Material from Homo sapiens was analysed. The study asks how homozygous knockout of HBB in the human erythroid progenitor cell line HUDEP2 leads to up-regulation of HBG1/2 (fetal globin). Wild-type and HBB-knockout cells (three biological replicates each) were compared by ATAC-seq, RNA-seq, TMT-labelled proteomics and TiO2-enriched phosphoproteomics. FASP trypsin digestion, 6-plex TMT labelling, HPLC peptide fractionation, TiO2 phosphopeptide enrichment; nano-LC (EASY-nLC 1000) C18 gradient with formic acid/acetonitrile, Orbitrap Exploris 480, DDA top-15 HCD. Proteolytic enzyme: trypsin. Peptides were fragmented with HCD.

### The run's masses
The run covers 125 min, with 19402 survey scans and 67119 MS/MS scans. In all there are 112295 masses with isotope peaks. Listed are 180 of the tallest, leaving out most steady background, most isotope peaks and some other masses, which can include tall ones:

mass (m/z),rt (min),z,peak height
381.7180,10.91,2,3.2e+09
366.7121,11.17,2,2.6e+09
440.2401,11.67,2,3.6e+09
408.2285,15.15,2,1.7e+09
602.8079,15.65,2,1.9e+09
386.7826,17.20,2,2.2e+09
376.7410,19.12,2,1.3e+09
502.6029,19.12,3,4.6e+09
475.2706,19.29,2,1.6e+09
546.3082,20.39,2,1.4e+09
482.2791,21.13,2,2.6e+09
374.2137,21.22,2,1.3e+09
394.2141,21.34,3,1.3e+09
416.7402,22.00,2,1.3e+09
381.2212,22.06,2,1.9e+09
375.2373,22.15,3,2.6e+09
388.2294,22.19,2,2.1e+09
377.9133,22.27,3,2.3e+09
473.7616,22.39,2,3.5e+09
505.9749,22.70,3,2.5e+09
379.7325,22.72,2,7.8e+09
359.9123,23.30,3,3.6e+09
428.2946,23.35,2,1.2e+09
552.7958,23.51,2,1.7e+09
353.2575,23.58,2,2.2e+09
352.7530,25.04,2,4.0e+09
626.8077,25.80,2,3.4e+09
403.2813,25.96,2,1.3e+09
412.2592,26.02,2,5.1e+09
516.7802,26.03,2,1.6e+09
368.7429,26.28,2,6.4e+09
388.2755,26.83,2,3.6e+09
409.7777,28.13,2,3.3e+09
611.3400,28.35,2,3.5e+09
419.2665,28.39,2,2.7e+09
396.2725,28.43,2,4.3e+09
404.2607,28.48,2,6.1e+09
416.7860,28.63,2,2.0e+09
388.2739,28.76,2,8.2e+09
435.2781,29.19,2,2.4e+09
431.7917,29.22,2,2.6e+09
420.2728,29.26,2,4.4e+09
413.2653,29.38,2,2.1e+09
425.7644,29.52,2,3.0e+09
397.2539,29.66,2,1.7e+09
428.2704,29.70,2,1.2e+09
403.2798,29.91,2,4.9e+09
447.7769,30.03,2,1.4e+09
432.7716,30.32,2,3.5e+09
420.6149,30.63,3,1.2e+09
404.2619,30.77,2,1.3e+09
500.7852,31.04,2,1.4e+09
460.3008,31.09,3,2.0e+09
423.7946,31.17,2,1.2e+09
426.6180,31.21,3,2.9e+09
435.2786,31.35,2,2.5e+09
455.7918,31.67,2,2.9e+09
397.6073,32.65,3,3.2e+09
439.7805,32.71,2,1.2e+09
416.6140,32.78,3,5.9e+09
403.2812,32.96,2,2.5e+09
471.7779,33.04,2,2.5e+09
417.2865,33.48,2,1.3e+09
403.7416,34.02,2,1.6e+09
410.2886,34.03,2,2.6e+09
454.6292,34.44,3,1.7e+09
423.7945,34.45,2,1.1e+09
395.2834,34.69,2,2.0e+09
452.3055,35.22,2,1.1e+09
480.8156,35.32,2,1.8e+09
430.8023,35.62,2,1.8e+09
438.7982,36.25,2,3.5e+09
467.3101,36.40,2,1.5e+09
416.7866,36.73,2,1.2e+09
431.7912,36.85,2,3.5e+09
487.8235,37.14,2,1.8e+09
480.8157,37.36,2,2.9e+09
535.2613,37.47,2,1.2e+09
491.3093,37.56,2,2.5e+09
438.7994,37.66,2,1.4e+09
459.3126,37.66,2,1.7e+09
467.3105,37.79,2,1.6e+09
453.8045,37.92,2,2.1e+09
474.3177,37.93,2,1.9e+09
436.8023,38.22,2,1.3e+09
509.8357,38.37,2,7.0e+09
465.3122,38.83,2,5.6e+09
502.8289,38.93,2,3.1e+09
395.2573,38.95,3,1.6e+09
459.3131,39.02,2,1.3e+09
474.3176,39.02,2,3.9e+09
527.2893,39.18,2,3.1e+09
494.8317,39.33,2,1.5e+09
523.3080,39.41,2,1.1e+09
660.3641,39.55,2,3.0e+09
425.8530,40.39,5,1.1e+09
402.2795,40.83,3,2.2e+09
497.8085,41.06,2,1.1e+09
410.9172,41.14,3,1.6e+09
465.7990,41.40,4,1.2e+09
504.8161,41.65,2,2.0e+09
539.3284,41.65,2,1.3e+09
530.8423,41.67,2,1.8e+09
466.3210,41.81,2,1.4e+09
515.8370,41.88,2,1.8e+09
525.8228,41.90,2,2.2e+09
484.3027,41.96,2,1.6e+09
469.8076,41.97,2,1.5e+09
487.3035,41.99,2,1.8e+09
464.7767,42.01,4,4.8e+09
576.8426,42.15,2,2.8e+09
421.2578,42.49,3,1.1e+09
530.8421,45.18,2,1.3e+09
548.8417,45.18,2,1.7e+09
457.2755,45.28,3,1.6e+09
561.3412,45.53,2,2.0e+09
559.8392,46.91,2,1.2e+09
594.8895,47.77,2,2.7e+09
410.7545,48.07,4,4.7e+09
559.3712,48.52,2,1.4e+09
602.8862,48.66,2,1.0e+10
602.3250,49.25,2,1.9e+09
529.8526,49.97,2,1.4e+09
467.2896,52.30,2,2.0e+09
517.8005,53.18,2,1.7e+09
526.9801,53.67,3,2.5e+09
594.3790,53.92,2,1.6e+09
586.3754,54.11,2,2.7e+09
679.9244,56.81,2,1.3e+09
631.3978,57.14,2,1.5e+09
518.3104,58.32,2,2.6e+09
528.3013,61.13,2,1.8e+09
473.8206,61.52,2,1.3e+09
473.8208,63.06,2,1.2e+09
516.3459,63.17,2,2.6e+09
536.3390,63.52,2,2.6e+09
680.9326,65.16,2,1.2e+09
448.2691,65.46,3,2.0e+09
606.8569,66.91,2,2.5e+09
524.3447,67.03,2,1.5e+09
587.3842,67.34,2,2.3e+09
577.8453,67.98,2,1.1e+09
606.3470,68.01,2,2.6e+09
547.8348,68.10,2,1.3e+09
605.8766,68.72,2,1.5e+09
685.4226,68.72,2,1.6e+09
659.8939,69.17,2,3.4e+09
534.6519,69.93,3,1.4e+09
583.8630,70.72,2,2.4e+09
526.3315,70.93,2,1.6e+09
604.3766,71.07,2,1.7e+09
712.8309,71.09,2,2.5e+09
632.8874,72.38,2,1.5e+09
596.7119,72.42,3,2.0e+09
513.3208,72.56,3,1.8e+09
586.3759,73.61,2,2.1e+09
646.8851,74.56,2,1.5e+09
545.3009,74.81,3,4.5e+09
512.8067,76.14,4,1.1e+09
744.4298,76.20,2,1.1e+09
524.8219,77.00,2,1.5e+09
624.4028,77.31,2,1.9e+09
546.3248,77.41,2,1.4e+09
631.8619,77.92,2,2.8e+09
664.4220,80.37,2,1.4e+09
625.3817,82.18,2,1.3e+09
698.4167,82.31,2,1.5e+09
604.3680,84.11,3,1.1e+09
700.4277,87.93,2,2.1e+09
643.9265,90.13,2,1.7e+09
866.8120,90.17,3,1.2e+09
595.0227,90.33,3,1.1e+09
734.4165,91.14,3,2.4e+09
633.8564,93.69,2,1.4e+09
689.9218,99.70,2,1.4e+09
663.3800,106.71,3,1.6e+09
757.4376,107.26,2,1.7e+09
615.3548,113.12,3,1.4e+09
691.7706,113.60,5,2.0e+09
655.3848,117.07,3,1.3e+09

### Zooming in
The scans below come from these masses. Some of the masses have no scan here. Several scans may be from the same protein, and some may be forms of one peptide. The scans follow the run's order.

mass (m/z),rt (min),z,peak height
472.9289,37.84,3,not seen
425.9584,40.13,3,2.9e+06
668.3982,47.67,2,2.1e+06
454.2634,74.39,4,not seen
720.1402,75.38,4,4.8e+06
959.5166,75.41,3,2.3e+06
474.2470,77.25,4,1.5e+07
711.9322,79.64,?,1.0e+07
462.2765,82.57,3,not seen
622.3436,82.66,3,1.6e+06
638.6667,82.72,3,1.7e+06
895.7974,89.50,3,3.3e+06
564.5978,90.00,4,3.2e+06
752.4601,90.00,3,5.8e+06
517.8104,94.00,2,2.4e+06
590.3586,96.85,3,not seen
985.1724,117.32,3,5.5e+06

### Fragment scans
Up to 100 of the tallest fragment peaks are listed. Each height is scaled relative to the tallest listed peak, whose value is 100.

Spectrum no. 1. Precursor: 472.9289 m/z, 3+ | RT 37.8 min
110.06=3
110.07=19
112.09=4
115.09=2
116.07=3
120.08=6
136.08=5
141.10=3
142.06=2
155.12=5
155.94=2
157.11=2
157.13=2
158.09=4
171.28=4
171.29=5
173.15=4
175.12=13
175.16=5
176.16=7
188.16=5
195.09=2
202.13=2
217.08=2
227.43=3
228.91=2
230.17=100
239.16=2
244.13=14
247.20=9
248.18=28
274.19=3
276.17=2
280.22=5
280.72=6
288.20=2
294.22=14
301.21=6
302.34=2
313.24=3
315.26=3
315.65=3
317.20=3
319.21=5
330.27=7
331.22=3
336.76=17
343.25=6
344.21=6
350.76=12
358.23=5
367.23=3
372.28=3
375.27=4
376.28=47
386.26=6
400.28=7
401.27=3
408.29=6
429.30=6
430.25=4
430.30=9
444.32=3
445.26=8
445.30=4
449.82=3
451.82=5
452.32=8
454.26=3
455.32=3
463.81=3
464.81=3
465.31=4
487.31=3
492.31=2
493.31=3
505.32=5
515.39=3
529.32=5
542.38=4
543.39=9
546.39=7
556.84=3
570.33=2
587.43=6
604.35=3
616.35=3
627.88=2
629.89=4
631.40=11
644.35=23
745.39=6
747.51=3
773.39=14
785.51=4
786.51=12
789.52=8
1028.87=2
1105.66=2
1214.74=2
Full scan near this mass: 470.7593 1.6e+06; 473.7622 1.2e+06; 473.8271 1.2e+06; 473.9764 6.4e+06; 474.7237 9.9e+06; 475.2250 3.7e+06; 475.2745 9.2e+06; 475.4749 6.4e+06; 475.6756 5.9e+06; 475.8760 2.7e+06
Peak identities: no ion series assigned
Proposed peptide: none found

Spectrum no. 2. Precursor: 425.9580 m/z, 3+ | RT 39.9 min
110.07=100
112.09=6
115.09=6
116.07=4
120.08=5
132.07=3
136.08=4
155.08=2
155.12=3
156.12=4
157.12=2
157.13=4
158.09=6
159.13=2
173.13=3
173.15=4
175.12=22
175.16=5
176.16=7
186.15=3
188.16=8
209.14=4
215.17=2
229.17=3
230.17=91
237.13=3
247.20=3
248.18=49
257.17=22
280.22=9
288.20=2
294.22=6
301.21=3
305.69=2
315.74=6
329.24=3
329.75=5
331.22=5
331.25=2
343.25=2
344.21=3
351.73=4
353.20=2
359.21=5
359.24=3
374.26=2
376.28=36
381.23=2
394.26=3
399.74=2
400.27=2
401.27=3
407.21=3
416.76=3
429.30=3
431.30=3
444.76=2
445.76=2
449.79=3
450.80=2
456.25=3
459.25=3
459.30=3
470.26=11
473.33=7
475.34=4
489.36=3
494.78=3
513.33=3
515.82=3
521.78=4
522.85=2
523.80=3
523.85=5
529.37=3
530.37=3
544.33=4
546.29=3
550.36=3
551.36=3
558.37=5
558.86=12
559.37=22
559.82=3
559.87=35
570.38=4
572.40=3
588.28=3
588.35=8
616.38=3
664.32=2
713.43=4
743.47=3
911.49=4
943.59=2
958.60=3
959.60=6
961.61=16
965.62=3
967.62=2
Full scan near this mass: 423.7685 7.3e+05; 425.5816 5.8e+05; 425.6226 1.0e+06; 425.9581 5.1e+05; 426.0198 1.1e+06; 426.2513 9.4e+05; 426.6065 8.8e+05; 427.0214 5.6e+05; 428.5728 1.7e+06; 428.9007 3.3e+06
Peak identities: no ion series assigned
Proposed peptide: none found

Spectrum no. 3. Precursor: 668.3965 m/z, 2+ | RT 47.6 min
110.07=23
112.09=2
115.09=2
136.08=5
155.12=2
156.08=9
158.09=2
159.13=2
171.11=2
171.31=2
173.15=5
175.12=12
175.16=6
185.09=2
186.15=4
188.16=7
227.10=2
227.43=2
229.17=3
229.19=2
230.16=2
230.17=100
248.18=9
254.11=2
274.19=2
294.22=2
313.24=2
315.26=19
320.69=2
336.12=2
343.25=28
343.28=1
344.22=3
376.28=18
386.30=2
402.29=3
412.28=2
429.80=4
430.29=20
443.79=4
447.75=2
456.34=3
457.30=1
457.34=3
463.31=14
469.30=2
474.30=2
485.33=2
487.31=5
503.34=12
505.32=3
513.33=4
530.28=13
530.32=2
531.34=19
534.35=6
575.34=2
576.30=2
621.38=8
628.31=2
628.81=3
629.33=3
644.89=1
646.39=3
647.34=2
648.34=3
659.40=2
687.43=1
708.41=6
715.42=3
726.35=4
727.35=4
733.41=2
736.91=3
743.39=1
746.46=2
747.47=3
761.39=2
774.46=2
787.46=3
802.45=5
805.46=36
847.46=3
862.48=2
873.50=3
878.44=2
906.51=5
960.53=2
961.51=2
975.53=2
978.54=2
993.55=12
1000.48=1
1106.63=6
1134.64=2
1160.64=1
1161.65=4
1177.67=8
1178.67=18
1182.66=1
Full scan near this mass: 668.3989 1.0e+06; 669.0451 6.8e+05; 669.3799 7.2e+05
Peak identities: 376.28 (y1), 463.31 (y2), 534.35 (y3), 621.38 (y4), 708.41 (y5), 805.46 (y6), 906.51 (y7), 993.55 (y8), 343.25 (b1), 430.29 (b2), 531.34 (b3), 715.42 (b5), 802.45 (b6), 873.50 (b7), 960.53 (b8), 787.46 (y6-H2O), 975.53 (y8-H2O), 412.28 (b2-H2O), 513.33 (b3-H2O), 315.26 (a1), 402.29 (a2), 503.34 (a3), 687.43 (a5), 774.46 (a6), 659.40 (prec-H2O²⁺), 230.17 (tag ion)
Proposed peptide: [+229.1629]-LSTPSSASK[+229.1629] 0.99

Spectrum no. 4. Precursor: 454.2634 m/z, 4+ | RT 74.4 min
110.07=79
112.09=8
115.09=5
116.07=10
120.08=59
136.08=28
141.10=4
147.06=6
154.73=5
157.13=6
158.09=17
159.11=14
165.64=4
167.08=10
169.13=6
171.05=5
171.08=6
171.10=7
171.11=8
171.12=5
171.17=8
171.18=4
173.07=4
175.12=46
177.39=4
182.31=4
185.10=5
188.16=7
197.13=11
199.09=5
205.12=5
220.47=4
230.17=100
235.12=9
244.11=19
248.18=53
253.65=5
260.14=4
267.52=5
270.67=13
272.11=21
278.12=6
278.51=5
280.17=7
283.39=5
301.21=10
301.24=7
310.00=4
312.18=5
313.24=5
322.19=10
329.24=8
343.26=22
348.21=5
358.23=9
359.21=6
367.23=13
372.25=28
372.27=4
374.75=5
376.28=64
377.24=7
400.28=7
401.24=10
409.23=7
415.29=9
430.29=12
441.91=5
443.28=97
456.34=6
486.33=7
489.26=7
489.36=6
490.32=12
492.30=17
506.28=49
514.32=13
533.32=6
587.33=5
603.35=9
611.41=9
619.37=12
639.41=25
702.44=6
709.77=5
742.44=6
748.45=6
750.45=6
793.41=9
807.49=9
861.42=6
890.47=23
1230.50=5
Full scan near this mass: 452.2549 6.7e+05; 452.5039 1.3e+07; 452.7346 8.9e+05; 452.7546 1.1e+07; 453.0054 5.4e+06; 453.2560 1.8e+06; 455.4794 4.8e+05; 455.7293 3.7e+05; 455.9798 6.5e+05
Peak identities: 175.12 (y1), 312.18 (y2), 409.23 (y3), 205.12 (y3²⁺), 506.28 (y4), 253.65 (y4²⁺), 619.37 (y5), 793.41 (y6), 890.47 (y7), 301.21 (b1), 372.25 (b2), 443.28 (b3), 639.41 (b5), 158.09 (y1-NH3), 489.26 (y4-NH3), 807.49 (b7-H2O), 415.29 (a3), 110.07 (immonium H), 112.09 (immonium R-NH3), 230.17 (tag ion)
Proposed peptide: [+229.1629]-AAAPVVSVPC[+71.0371]IPPHR 0.90

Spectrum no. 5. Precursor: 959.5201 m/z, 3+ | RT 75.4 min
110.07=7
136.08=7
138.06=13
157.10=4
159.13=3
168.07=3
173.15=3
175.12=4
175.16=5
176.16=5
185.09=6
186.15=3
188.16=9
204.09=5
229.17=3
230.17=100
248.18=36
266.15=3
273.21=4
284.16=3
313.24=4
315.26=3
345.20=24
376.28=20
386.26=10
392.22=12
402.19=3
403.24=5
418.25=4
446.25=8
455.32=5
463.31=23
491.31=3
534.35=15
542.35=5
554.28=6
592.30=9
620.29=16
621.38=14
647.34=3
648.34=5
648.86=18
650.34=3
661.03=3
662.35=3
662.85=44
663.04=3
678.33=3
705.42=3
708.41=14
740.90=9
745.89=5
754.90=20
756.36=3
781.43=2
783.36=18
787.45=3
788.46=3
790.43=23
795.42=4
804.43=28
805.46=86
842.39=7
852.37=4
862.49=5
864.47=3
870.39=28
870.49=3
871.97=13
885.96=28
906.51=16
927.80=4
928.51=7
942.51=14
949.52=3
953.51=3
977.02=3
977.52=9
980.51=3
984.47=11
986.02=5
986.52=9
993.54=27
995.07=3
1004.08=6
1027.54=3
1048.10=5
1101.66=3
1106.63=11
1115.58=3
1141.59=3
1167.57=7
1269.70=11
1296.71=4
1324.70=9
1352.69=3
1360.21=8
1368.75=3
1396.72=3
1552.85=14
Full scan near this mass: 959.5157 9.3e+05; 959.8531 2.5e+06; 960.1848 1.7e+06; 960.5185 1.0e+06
Against scan 3, this peptide measures about 1540.76 Da heavier. The peaks in common include that scan's y1, y2, y3, y4, y5, y6, y7 and y8.
Peak identities: 376.28 (y1), 463.31 (y2), 534.35 (y3), 621.38 (y4), 708.41 (y5), 805.46 (y6), 403.24 (y6²⁺), 906.51 (y7), 993.54 (y8), 1106.63 (y9), 1269.70 (y10), 1368.75 (y11), 1552.85 (y13), 1004.08 (y15²⁺), 345.20 (b1), 446.25 (b2), 620.29 (b3), 783.36 (b4), 870.39 (b5), 1324.70 (b7), 662.85 (b7²⁺), 754.90 (b9²⁺), 804.43 (b10²⁺), 885.96 (b11²⁺), 942.51 (b12²⁺), 986.02 (b13²⁺), 787.45 (y6-H2O), 995.07 (y15-H2O²⁺), 852.37 (b5-H2O), 745.89 (b9-H2O²⁺), 795.42 (b10-H2O²⁺), 977.02 (b13-H2O²⁺), 1027.54 (b14-H2O²⁺), 418.25 (a2), 592.30 (a3), 842.39 (a5), 1296.71 (a7), 953.51 (prec-H2O³⁺), 157.10 (int. SP-CO), 185.09 (int. SP), 266.15 (int. PSV-H2O), 284.16 (int. PSV), 455.32 (int. PK[+229.1629]), 542.35 (int. SPK[+229.1629]), 647.34 (int. PSVYLS), 705.42 (int. YSPK[+229.1629]), 136.08 (immonium Y), 230.17 (tag ion), 986.52 (b13²⁺ iso1)
Proposed peptide: [+229.1629]-DTC[+71.0371]YSPK[+229.1629]PSVYLSTPSSASK[+229.1629] 0.90

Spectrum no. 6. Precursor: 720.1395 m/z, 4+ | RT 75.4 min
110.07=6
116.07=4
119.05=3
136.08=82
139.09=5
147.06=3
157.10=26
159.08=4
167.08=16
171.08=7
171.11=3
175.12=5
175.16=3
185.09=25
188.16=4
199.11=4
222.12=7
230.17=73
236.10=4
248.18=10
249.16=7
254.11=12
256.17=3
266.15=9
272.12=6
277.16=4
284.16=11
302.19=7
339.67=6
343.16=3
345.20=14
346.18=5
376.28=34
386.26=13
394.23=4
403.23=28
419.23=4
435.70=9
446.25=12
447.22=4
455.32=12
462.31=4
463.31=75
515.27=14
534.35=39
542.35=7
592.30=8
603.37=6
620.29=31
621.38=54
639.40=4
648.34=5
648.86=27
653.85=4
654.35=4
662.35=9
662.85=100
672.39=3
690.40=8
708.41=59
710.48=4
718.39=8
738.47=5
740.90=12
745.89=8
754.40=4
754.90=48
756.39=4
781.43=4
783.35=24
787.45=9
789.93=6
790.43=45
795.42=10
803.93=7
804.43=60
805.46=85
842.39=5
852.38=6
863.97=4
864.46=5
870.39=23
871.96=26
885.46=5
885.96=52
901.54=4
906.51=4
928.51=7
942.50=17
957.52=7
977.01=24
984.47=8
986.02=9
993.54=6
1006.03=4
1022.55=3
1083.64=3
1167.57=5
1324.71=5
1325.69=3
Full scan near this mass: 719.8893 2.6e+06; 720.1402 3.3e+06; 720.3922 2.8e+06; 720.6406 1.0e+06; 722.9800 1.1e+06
Peak identities: 376.28 (y1), 463.31 (y2), 534.35 (y3), 621.38 (y4), 708.41 (y5), 805.46 (y6), 403.23 (y6²⁺), 906.51 (y7), 993.54 (y8), 345.20 (b1), 446.25 (b2), 620.29 (b3), 783.35 (b4), 870.39 (b5), 1324.71 (b7), 662.85 (b7²⁺), 754.90 (b9²⁺), 804.43 (b10²⁺), 885.96 (b11²⁺), 942.50 (b12²⁺), 986.02 (b13²⁺), 603.37 (y4-H2O), 302.19 (y4-H2O²⁺), 690.40 (y5-H2O), 787.45 (y6-H2O), 394.23 (y6-H2O²⁺), 852.38 (b5-H2O), 653.85 (b7-H2O²⁺), 654.35 (b7-NH3²⁺), 745.89 (b9-H2O²⁺), 795.42 (b10-H2O²⁺), 977.01 (b13-H2O²⁺), 592.30 (a3), 842.39 (a5), 157.10 (int. SP-CO), 159.08 (int. SA), 167.08 (int. SP-H2O), 171.11 (int. TP-CO), 185.09 (int. SP), 199.11 (int. TP), 249.16 (int. YL-CO), 254.11 (int. PSS-H2O), 266.15 (int. PSV-H2O), 272.12 (int. PSS), 277.16 (int. YL), 284.16 (int. PSV), 343.16 (int. PSSA), 447.22 (int. PSVY), 455.32 (int. PK[+229.1629]), 542.35 (int. SPK[+229.1629]), 639.40 (int. SPK[+229.1629]P), 738.47 (int. PK[+229.1629]PSV), 901.54 (int. PK[+229.1629]PSVY), 136.08 (immonium Y), 230.17 (tag ion)
Proposed peptide: [+229.1629]-DTC[+71.0371]YSPK[+229.1629]PSVYLSTPSSASK[+229.1629] at M+1 0.90

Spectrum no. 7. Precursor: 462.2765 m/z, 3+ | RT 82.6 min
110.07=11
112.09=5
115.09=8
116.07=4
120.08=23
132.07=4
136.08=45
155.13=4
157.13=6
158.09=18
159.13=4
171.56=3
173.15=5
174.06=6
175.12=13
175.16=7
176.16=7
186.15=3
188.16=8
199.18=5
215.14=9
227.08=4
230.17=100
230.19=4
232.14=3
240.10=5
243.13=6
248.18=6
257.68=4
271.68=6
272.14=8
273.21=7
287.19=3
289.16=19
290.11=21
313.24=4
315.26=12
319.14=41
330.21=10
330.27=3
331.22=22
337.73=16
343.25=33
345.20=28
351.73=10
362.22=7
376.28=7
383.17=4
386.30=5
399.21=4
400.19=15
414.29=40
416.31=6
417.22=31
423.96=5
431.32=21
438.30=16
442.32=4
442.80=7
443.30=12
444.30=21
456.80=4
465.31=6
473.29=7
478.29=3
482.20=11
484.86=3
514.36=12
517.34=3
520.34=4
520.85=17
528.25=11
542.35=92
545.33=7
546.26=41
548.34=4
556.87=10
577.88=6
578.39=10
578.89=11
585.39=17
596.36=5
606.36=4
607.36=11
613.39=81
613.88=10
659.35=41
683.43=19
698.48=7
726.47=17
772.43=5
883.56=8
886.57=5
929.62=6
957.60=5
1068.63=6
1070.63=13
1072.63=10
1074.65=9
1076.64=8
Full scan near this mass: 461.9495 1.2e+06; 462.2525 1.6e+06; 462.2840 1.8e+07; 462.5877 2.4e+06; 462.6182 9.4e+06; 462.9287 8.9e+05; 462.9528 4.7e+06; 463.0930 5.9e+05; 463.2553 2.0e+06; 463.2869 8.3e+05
Peak identities: 175.12 (y1), 232.14 (y2), 289.16 (y3), 417.22 (y4), 546.26 (y5), 659.35 (y6), 772.43 (y7), 343.25 (b1), 414.29 (b2), 542.35 (b3), 613.39 (b4), 726.47 (b5), 158.09 (y1-NH3), 272.14 (y3-NH3), 399.21 (y4-H2O), 400.19 (y4-NH3), 528.25 (y5-H2O), 596.36 (b4-NH3), 315.26 (a1), 386.30 (a2), 514.36 (a3), 585.39 (a4), 698.48 (a5), 112.09 (immonium R-NH3), 230.17 (tag ion)
Proposed peptide: [+229.1629]-LAQALLEQGGR 0.99

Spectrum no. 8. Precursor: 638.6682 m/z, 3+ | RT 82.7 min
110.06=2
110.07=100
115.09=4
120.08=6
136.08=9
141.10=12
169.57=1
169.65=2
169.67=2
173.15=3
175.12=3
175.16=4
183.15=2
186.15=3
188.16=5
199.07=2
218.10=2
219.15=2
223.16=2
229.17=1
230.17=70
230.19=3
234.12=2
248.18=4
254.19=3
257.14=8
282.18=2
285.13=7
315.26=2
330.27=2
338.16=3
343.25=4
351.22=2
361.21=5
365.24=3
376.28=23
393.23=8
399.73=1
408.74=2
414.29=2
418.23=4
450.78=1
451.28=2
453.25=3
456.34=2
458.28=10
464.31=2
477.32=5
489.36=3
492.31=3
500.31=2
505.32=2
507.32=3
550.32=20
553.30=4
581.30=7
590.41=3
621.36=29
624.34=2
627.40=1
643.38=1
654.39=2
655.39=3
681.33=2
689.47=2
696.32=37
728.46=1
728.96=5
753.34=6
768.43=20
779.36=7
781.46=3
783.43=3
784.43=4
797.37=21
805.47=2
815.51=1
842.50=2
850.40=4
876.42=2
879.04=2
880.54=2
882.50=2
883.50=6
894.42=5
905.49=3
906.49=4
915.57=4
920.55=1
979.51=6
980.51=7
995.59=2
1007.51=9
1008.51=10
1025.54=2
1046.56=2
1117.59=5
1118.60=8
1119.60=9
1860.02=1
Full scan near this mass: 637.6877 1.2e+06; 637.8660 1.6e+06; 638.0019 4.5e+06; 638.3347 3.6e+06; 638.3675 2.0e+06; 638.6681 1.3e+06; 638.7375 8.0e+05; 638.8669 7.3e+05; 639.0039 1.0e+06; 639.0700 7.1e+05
Peak identities: 376.28 (y1), 550.32 (y2), 621.36 (y3), 768.43 (y4), 905.49 (y5), 453.25 (y5²⁺), 361.21 (b1), 418.23 (b2), 581.30 (b3), 696.32 (b4), 797.37 (b5), 894.42 (b6), 1007.51 (b7), 779.36 (b5-H2O), 876.42 (b6-H2O), 553.30 (a3), 979.51 (a7), 257.14 (int. HF-CO), 285.13 (int. HF), 110.07 (immonium H), 120.08 (immonium F), 136.08 (immonium Y), 230.17 (tag ion), 906.49 (y5 iso1), 980.51 (a7 iso1), 1008.51 (b7 iso1)
Proposed peptide: [+229.1629]-MGYDTPLHFAC[+71.0371]K[+229.1629] at M+2 0.90

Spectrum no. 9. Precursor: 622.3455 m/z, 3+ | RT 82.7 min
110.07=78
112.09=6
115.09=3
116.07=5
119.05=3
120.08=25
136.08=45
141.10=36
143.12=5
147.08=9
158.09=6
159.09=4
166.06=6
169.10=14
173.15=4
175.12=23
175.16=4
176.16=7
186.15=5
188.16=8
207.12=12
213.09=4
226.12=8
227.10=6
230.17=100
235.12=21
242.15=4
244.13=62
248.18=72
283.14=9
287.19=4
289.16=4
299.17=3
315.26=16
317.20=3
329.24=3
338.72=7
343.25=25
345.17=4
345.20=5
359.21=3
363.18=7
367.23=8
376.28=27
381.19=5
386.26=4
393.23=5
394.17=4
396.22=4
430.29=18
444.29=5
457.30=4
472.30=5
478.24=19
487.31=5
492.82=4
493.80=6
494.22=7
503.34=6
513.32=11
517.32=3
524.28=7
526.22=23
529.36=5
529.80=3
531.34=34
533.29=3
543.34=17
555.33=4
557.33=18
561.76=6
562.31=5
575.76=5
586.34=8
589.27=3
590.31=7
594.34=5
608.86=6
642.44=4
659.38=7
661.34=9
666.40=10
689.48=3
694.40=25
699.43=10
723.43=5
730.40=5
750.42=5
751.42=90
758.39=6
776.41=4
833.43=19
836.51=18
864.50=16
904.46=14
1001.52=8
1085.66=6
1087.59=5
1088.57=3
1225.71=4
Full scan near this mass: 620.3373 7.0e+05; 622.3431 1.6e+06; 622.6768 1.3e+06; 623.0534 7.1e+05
Peak identities: 147.08 (y1), 244.13 (y2), 381.19 (y3), 478.24 (y4), 776.41 (y7), 833.43 (y8), 904.46 (y9), 1001.52 (y10), 343.25 (b1), 430.29 (b2), 531.34 (b3), 694.40 (b4), 751.42 (b5), 864.50 (b6), 226.12 (y2-H2O), 227.10 (y2-NH3), 363.18 (y3-H2O), 589.27 (y5-NH3), 513.32 (b3-H2O), 315.26 (a1), 503.34 (a3), 666.40 (a4), 723.43 (a5), 836.51 (a6), 141.10 (int. PA-CO), 169.10 (int. PA), 207.12 (int. PH-CO), 235.12 (int. PH), 242.15 (int. IQ), 283.14 (int. PAGG), 299.17 (int. GIQ), 396.22 (int. GIQP), 524.28 (int. PAGGIQ), 110.07 (immonium H), 136.08 (immonium Y), 230.17 (tag ion)
Proposed peptide: [+229.1629]-ISTYGLPAGGIQPHPQ 0.99

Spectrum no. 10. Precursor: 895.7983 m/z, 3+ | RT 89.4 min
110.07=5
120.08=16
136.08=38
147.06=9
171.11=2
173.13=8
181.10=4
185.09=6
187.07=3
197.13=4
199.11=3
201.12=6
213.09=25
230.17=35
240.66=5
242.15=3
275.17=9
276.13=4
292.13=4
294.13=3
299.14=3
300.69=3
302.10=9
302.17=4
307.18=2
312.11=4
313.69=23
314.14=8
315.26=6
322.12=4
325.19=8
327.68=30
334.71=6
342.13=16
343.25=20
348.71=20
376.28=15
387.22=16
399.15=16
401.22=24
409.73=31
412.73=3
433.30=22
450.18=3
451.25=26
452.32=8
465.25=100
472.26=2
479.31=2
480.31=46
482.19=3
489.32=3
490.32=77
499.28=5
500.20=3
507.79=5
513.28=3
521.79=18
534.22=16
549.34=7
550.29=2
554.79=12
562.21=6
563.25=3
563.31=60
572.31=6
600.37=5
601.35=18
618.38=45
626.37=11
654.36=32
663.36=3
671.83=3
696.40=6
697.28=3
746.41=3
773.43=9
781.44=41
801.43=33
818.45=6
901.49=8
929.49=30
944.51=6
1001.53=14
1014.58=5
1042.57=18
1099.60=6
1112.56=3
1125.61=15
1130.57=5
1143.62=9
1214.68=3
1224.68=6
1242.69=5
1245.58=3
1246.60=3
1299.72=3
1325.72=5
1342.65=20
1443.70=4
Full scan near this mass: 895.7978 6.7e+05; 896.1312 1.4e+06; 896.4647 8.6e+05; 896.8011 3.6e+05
Peak identities: 376.28 (y1), 433.30 (y2), 490.32 (y3), 618.38 (y4), 781.44 (y5), 944.51 (y6), 1001.53 (y7), 1130.57 (y8), 1245.58 (y9), 1342.65 (y10), 671.83 (y10²⁺), 1443.70 (y11), 343.25 (b1), 480.31 (b2), 240.66 (b2²⁺), 654.36 (b3), 327.68 (b3²⁺), 801.43 (b4), 401.22 (b4²⁺), 929.49 (b5), 465.25 (b5²⁺), 1042.57 (b6), 521.79 (b6²⁺), 1143.62 (b7), 572.31 (b7²⁺), 1242.69 (b8), 600.37 (y4-H2O), 601.35 (y4-NH3), 1112.56 (y8-H2O), 513.28 (b6-NH3²⁺), 1125.61 (b7-H2O), 563.31 (b7-H2O²⁺), 1224.68 (b8-H2O), 1325.72 (b9-H2O), 663.36 (b9-H2O²⁺), 315.26 (a1), 452.32 (a2), 626.37 (a3), 773.43 (a4), 901.49 (a5), 1014.58 (a6), 171.11 (int. TP-CO), 173.13 (int. TV-CO), 181.10 (int. TP-H2O), 185.09 (int. PD-CO), 187.07 (int. EG), 199.11 (int. TP), 201.12 (int. TV), 213.09 (int. PD), 242.15 (int. QL), 276.13 (int. FQ), 292.13 (int. YQ), 294.13 (int. C[+71.0371]F-CO), 302.10 (int. DEG), 302.17 (int. TVT), 312.11 (int. HC[+71.0371]), 314.14 (int. TPD), 322.12 (int. C[+71.0371]F), 342.13 (int. PDE), 399.15 (int. PDEG), 450.18 (int. C[+71.0371]FQ), 562.21 (int. PDEGY), 110.07 (immonium H), 120.08 (immonium F), 136.08 (immonium Y), 230.17 (tag ion)
Proposed peptide: [+229.1629]-LHC[+71.0371]FQLTVTPDEGYYQGGK[+229.1629] 0.90

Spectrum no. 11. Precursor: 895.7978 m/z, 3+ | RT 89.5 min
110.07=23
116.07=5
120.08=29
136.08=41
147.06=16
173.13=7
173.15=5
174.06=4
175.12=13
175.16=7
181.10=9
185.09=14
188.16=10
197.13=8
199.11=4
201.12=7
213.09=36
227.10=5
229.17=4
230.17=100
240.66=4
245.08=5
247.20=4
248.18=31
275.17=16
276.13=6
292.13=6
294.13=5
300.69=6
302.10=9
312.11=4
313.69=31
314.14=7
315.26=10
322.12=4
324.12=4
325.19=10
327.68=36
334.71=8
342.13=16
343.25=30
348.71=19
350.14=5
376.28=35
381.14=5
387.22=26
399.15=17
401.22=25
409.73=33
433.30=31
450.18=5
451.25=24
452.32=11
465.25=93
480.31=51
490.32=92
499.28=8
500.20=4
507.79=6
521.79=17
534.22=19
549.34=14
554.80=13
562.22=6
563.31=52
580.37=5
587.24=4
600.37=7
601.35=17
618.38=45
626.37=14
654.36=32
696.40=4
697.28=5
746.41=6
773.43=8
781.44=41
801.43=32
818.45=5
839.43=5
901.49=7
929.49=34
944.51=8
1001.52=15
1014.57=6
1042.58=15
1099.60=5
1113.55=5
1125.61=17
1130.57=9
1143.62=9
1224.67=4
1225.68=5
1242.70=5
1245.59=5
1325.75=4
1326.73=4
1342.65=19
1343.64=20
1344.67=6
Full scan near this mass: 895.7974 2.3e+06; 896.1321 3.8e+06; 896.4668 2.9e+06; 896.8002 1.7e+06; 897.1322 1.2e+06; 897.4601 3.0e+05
The same precursor as scan 10 and at about the same time. Recurring here: that scan's y3, y4, y5, y6, y7, y8, y9 and y10.
Peak identities: 376.28 (y1), 433.30 (y2), 490.32 (y3), 618.38 (y4), 781.44 (y5), 944.51 (y6), 1001.52 (y7), 1130.57 (y8), 1245.59 (y9), 1342.65 (y10), 343.25 (b1), 480.31 (b2), 240.66 (b2²⁺), 654.36 (b3), 327.68 (b3²⁺), 801.43 (b4), 401.22 (b4²⁺), 929.49 (b5), 465.25 (b5²⁺), 1042.58 (b6), 521.79 (b6²⁺), 1143.62 (b7), 1242.70 (b8), 600.37 (y4-H2O), 601.35 (y4-NH3), 1125.61 (b7-H2O), 563.31 (b7-H2O²⁺), 1224.67 (b8-H2O), 315.26 (a1), 452.32 (a2), 626.37 (a3), 773.43 (a4), 901.49 (a5), 1014.57 (a6), 173.13 (int. TV-CO), 181.10 (int. TP-H2O), 185.09 (int. PD-CO), 199.11 (int. TP), 201.12 (int. TV), 213.09 (int. PD), 245.08 (int. DE), 276.13 (int. FQ), 292.13 (int. YQ), 294.13 (int. C[+71.0371]F-CO), 302.10 (int. DEG), 312.11 (int. HC[+71.0371]), 314.14 (int. TPD), 322.12 (int. C[+71.0371]F), 324.12 (int. PDE-H2O), 342.13 (int. PDE), 350.14 (int. EGY), 399.15 (int. PDEG), 450.18 (int. C[+71.0371]FQ), 562.22 (int. PDEGY), 587.24 (int. HC[+71.0371]FQ), 110.07 (immonium H), 120.08 (immonium F), 136.08 (immonium Y), 230.17 (tag ion), 1225.68 (b8-H2O iso1), 1343.64 (y10 iso1)
Proposed peptide: [+229.1629]-LHC[+71.0371]FQLTVTPDEGYYQGGK[+229.1629] 0.90

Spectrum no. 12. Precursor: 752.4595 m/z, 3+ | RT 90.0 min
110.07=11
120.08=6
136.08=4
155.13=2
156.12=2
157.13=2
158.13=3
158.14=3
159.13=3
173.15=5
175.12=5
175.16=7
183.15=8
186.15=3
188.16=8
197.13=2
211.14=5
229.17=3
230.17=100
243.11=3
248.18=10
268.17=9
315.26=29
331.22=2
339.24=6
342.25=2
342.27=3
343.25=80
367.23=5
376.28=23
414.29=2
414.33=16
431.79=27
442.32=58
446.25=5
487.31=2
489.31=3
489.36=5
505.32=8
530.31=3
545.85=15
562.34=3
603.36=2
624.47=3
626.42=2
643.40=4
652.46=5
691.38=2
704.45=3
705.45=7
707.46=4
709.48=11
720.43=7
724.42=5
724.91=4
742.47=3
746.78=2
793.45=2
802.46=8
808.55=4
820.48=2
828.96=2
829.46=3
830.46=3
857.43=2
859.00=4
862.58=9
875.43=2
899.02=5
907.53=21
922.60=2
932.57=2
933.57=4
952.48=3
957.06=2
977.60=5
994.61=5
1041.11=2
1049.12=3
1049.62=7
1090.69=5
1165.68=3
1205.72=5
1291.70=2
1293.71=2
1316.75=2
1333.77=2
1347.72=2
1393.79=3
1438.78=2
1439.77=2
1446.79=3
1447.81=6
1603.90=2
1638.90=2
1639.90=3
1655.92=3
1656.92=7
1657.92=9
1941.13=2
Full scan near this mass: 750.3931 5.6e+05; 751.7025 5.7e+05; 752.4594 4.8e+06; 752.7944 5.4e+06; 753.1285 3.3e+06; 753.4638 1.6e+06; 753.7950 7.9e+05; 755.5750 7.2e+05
Peak identities: 376.28 (y1), 505.32 (y2), 862.58 (y3), 431.79 (y3²⁺), 977.60 (y4), 489.31 (y4²⁺), 1090.69 (y5), 545.85 (y5²⁺), 1205.72 (y6), 603.36 (y6²⁺), 1333.77 (y7), 1447.81 (y8), 1603.90 (y10), 802.46 (y10²⁺), 859.00 (y11²⁺), 907.53 (y12²⁺), 957.06 (y13²⁺), 343.25 (b1), 442.32 (b2), 652.46 (b4), 709.48 (b5), 808.55 (b6), 922.60 (b7), 1165.68 (b9), 1393.79 (b11), 487.31 (y2-H2O), 1316.75 (y7-NH3), 793.45 (y10-H2O²⁺), 899.02 (y12-NH3²⁺), 315.26 (a1), 414.33 (a2), 624.47 (a4), 746.78 (prec-NH3³⁺), 183.15 (int. PL-CO), 197.13 (int. VP), 211.14 (int. PL), 243.11 (int. NQ), 268.17 (int. PLG), 367.23 (int. VPLG), 230.17 (tag ion)
Proposed peptide: [+229.1629]-LVPLGVNQDLDK[+229.1629]EK[+229.1629] 0.99

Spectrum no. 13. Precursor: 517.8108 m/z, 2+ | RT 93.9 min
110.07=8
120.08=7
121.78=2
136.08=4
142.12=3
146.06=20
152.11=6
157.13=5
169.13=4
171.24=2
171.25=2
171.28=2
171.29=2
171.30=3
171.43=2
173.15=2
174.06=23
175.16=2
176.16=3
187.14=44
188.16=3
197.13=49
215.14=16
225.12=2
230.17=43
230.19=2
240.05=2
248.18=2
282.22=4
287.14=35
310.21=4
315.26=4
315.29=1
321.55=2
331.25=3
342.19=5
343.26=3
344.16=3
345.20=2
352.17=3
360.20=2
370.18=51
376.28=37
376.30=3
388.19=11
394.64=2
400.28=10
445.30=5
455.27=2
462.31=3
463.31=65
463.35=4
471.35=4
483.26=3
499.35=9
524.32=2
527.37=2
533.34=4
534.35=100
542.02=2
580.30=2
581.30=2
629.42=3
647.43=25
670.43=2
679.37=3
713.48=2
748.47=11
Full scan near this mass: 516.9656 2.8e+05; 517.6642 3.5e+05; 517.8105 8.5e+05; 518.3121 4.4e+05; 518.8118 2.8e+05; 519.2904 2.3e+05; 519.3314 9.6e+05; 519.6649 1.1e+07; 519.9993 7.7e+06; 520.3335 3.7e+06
Peak identities: 376.28 (y1), 463.31 (y2), 534.35 (y3), 647.43 (y4), 748.47 (y5), 174.06 (b1), 287.14 (b2), 388.19 (b3), 445.30 (y2-H2O), 629.42 (y4-H2O), 370.18 (b3-H2O), 483.26 (b4-H2O), 146.06 (a1), 360.20 (a3), 187.14 (int. LT-CO), 197.13 (int. LT-H2O), 215.14 (int. LT), 230.17 (tag ion)
Proposed peptide: [+42.0106]-MLTLASK[+229.1629] 0.99

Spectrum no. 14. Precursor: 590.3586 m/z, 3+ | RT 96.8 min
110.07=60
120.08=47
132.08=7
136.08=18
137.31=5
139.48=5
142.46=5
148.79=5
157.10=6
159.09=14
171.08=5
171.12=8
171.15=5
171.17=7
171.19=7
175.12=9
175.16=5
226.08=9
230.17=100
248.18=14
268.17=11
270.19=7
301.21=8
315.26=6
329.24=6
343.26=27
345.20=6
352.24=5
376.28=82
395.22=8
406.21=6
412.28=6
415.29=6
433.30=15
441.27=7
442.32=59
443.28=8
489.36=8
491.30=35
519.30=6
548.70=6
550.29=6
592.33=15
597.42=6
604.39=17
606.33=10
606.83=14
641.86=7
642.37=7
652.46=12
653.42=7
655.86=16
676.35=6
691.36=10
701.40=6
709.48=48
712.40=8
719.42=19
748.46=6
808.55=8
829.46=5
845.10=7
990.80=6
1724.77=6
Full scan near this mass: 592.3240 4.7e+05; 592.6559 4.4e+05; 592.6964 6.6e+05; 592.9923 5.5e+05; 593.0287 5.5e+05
Compared with scan 12, the neutral mass is about 486.30 Da lighter. Shared peaks include scan 12's b1, b2, b4, b5, b6 and y1. Moved by the same mass: scan 12's y4 to 491.30 (y2 here), y5 to 604.39 (y3 here), y6 to 719.42 (y4 here).
Peak identities: 376.28 (y1), 491.30 (y2), 604.39 (y3), 719.42 (y4), 343.26 (b1), 442.32 (b2), 652.46 (b4), 709.48 (b5), 808.55 (b6), 701.40 (y4-H2O), 829.46 (y5-H2O), 655.86 (y10-NH3²⁺), 315.26 (a1), 268.17 (int. PLG), 230.17 (tag ion)
Proposed peptide: [+229.1629]-LVPLGVNQDLDK[+229.1629] 0.99

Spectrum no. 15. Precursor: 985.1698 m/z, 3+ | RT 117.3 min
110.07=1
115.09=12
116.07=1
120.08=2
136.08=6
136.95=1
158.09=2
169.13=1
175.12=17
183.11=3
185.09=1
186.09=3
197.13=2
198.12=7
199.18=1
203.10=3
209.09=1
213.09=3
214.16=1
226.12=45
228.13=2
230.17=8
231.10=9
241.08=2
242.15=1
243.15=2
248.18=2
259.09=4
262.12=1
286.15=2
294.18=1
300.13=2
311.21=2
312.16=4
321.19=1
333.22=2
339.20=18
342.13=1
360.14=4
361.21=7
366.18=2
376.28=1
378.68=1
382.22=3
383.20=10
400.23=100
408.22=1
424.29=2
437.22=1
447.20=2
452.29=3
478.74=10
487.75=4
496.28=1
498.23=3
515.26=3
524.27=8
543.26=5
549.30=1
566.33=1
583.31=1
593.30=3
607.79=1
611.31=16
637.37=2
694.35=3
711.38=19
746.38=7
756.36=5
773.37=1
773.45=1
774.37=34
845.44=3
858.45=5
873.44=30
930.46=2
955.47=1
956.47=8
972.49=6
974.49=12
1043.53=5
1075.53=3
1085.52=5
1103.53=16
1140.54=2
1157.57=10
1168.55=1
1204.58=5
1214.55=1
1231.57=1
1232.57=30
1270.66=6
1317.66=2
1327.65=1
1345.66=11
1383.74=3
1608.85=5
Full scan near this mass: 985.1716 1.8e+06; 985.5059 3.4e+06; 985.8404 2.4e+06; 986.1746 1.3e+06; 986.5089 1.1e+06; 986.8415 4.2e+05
Peak identities: 175.12 (y1), 400.23 (y3), 515.26 (y4), 711.38 (y6), 858.45 (y7), 972.49 (y8), 1043.53 (y9), 1157.57 (y10), 1270.66 (y11), 1383.74 (y12), 1608.85 (y14), 361.21 (b1), 524.27 (b2), 611.31 (b3), 774.37 (b4), 873.44 (b5), 974.49 (b6), 1103.53 (b7), 1232.57 (b8), 1345.66 (b9), 158.09 (y1-NH3), 286.15 (y2-NH3), 382.22 (y3-H2O), 383.20 (y3-NH3), 498.23 (y4-NH3), 694.35 (y6-NH3), 955.47 (y8-NH3), 1140.54 (y10-NH3), 593.30 (b3-H2O), 756.36 (b4-H2O), 956.47 (b6-H2O), 1085.52 (b7-H2O), 1214.55 (b8-H2O), 1327.65 (b9-H2O), 333.22 (a1), 496.28 (a2), 583.31 (a3), 746.38 (a4), 845.44 (a5), 1075.53 (a7), 1204.58 (a8), 1317.66 (a9), 169.13 (int. PV-CO), 185.09 (int. DP-CO), 186.09 (int. NA), 197.13 (int. PV), 198.12 (int. PQ-CO), 203.10 (int. TE-CO), 213.09 (int. DP), 214.16 (int. QL-CO), 226.12 (int. PQ), 228.13 (int. IN), 231.10 (int. TE), 241.08 (int. EE-H2O), 242.15 (int. QL), 259.09 (int. EE), 262.12 (int. NF), 300.13 (int. NAN), 312.16 (int. PVD), 339.20 (int. LPQ), 342.13 (int. TEE-H2O), 360.14 (int. TEE), 447.20 (int. NANF), 452.29 (int. LPQL), 566.33 (int. PQLIN), 637.37 (int. PQLINA), 120.08 (immonium F), 136.08 (immonium Y), 230.17 (tag ion)
Proposed peptide: [+229.1629]-MYSYVTEELPQLINANFPVDPQR 0.99

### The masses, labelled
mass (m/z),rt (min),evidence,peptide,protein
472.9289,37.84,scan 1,unlabelled,-
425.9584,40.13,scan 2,unlabelled,-
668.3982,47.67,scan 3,[+229.1629]-LSTPSSASK[+229.1629],CD2AP
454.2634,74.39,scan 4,[+229.1629]-AAAPVVSVPC[+71.0371]IPPHR,BRPF1
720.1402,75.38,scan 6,[+229.1629]-DTC[+71.0371]YSPK[+229.1629]PSVYLSTPSSASK[+229.1629] at M+1,CD2AP
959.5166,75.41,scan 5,[+229.1629]-DTC[+71.0371]YSPK[+229.1629]PSVYLSTPSSASK[+229.1629],CD2AP
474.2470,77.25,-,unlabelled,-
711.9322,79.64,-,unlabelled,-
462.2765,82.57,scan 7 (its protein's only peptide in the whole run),[+229.1629]-LAQALLEQGGR,ANKLE2 (rests on one peptide)
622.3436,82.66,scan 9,[+229.1629]-ISTYGLPAGGIQPHPQ,CD2AP
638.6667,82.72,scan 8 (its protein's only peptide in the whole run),[+229.1629]-MGYDTPLHFAC[+71.0371]K[+229.1629] at M+2,ANKLE2 (rests on one peptide)
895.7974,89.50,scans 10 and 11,[+229.1629]-LHC[+71.0371]FQLTVTPDEGYYQGGK[+229.1629],UBE2F
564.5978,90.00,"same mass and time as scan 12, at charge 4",[+229.1629]-LVPLGVNQDLDK[+229.1629]EK[+229.1629],BRPF1
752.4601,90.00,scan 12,[+229.1629]-LVPLGVNQDLDK[+229.1629]EK[+229.1629],BRPF1
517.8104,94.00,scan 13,[+42.0106]-MLTLASK[+229.1629],UBE2F
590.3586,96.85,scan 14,[+229.1629]-LVPLGVNQDLDK[+229.1629],BRPF1
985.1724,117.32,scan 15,[+229.1629]-MYSYVTEELPQLINANFPVDPQR,ESD

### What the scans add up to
- Scans 3, 5, 6 and 9: 3 peptides of CD2-associated protein (CD2AP, Q9Y5K6). These scans cover residues 85-100 and 538-557 of its 639 residues.
- Scans 4, 12 and 14: 3 peptides of Peregrin (BRPF1, P55201). These scans cover residues 506-520 and 1162-1175 of its 1214 residues.
- Scans 7 and 8: 2 peptides of Ankyrin repeat and LEM domain-containing protein 2 (ANKLE2, Q86XL3). These scans cover residues 106-116 and 410-421 of its 938 residues.
- Scans 10, 11 and 13: 2 peptides of NEDD8-conjugating enzyme UBE2F (UBE2F, Q969M7). These scans cover residues 1-7 and 62-80 of its 185 residues.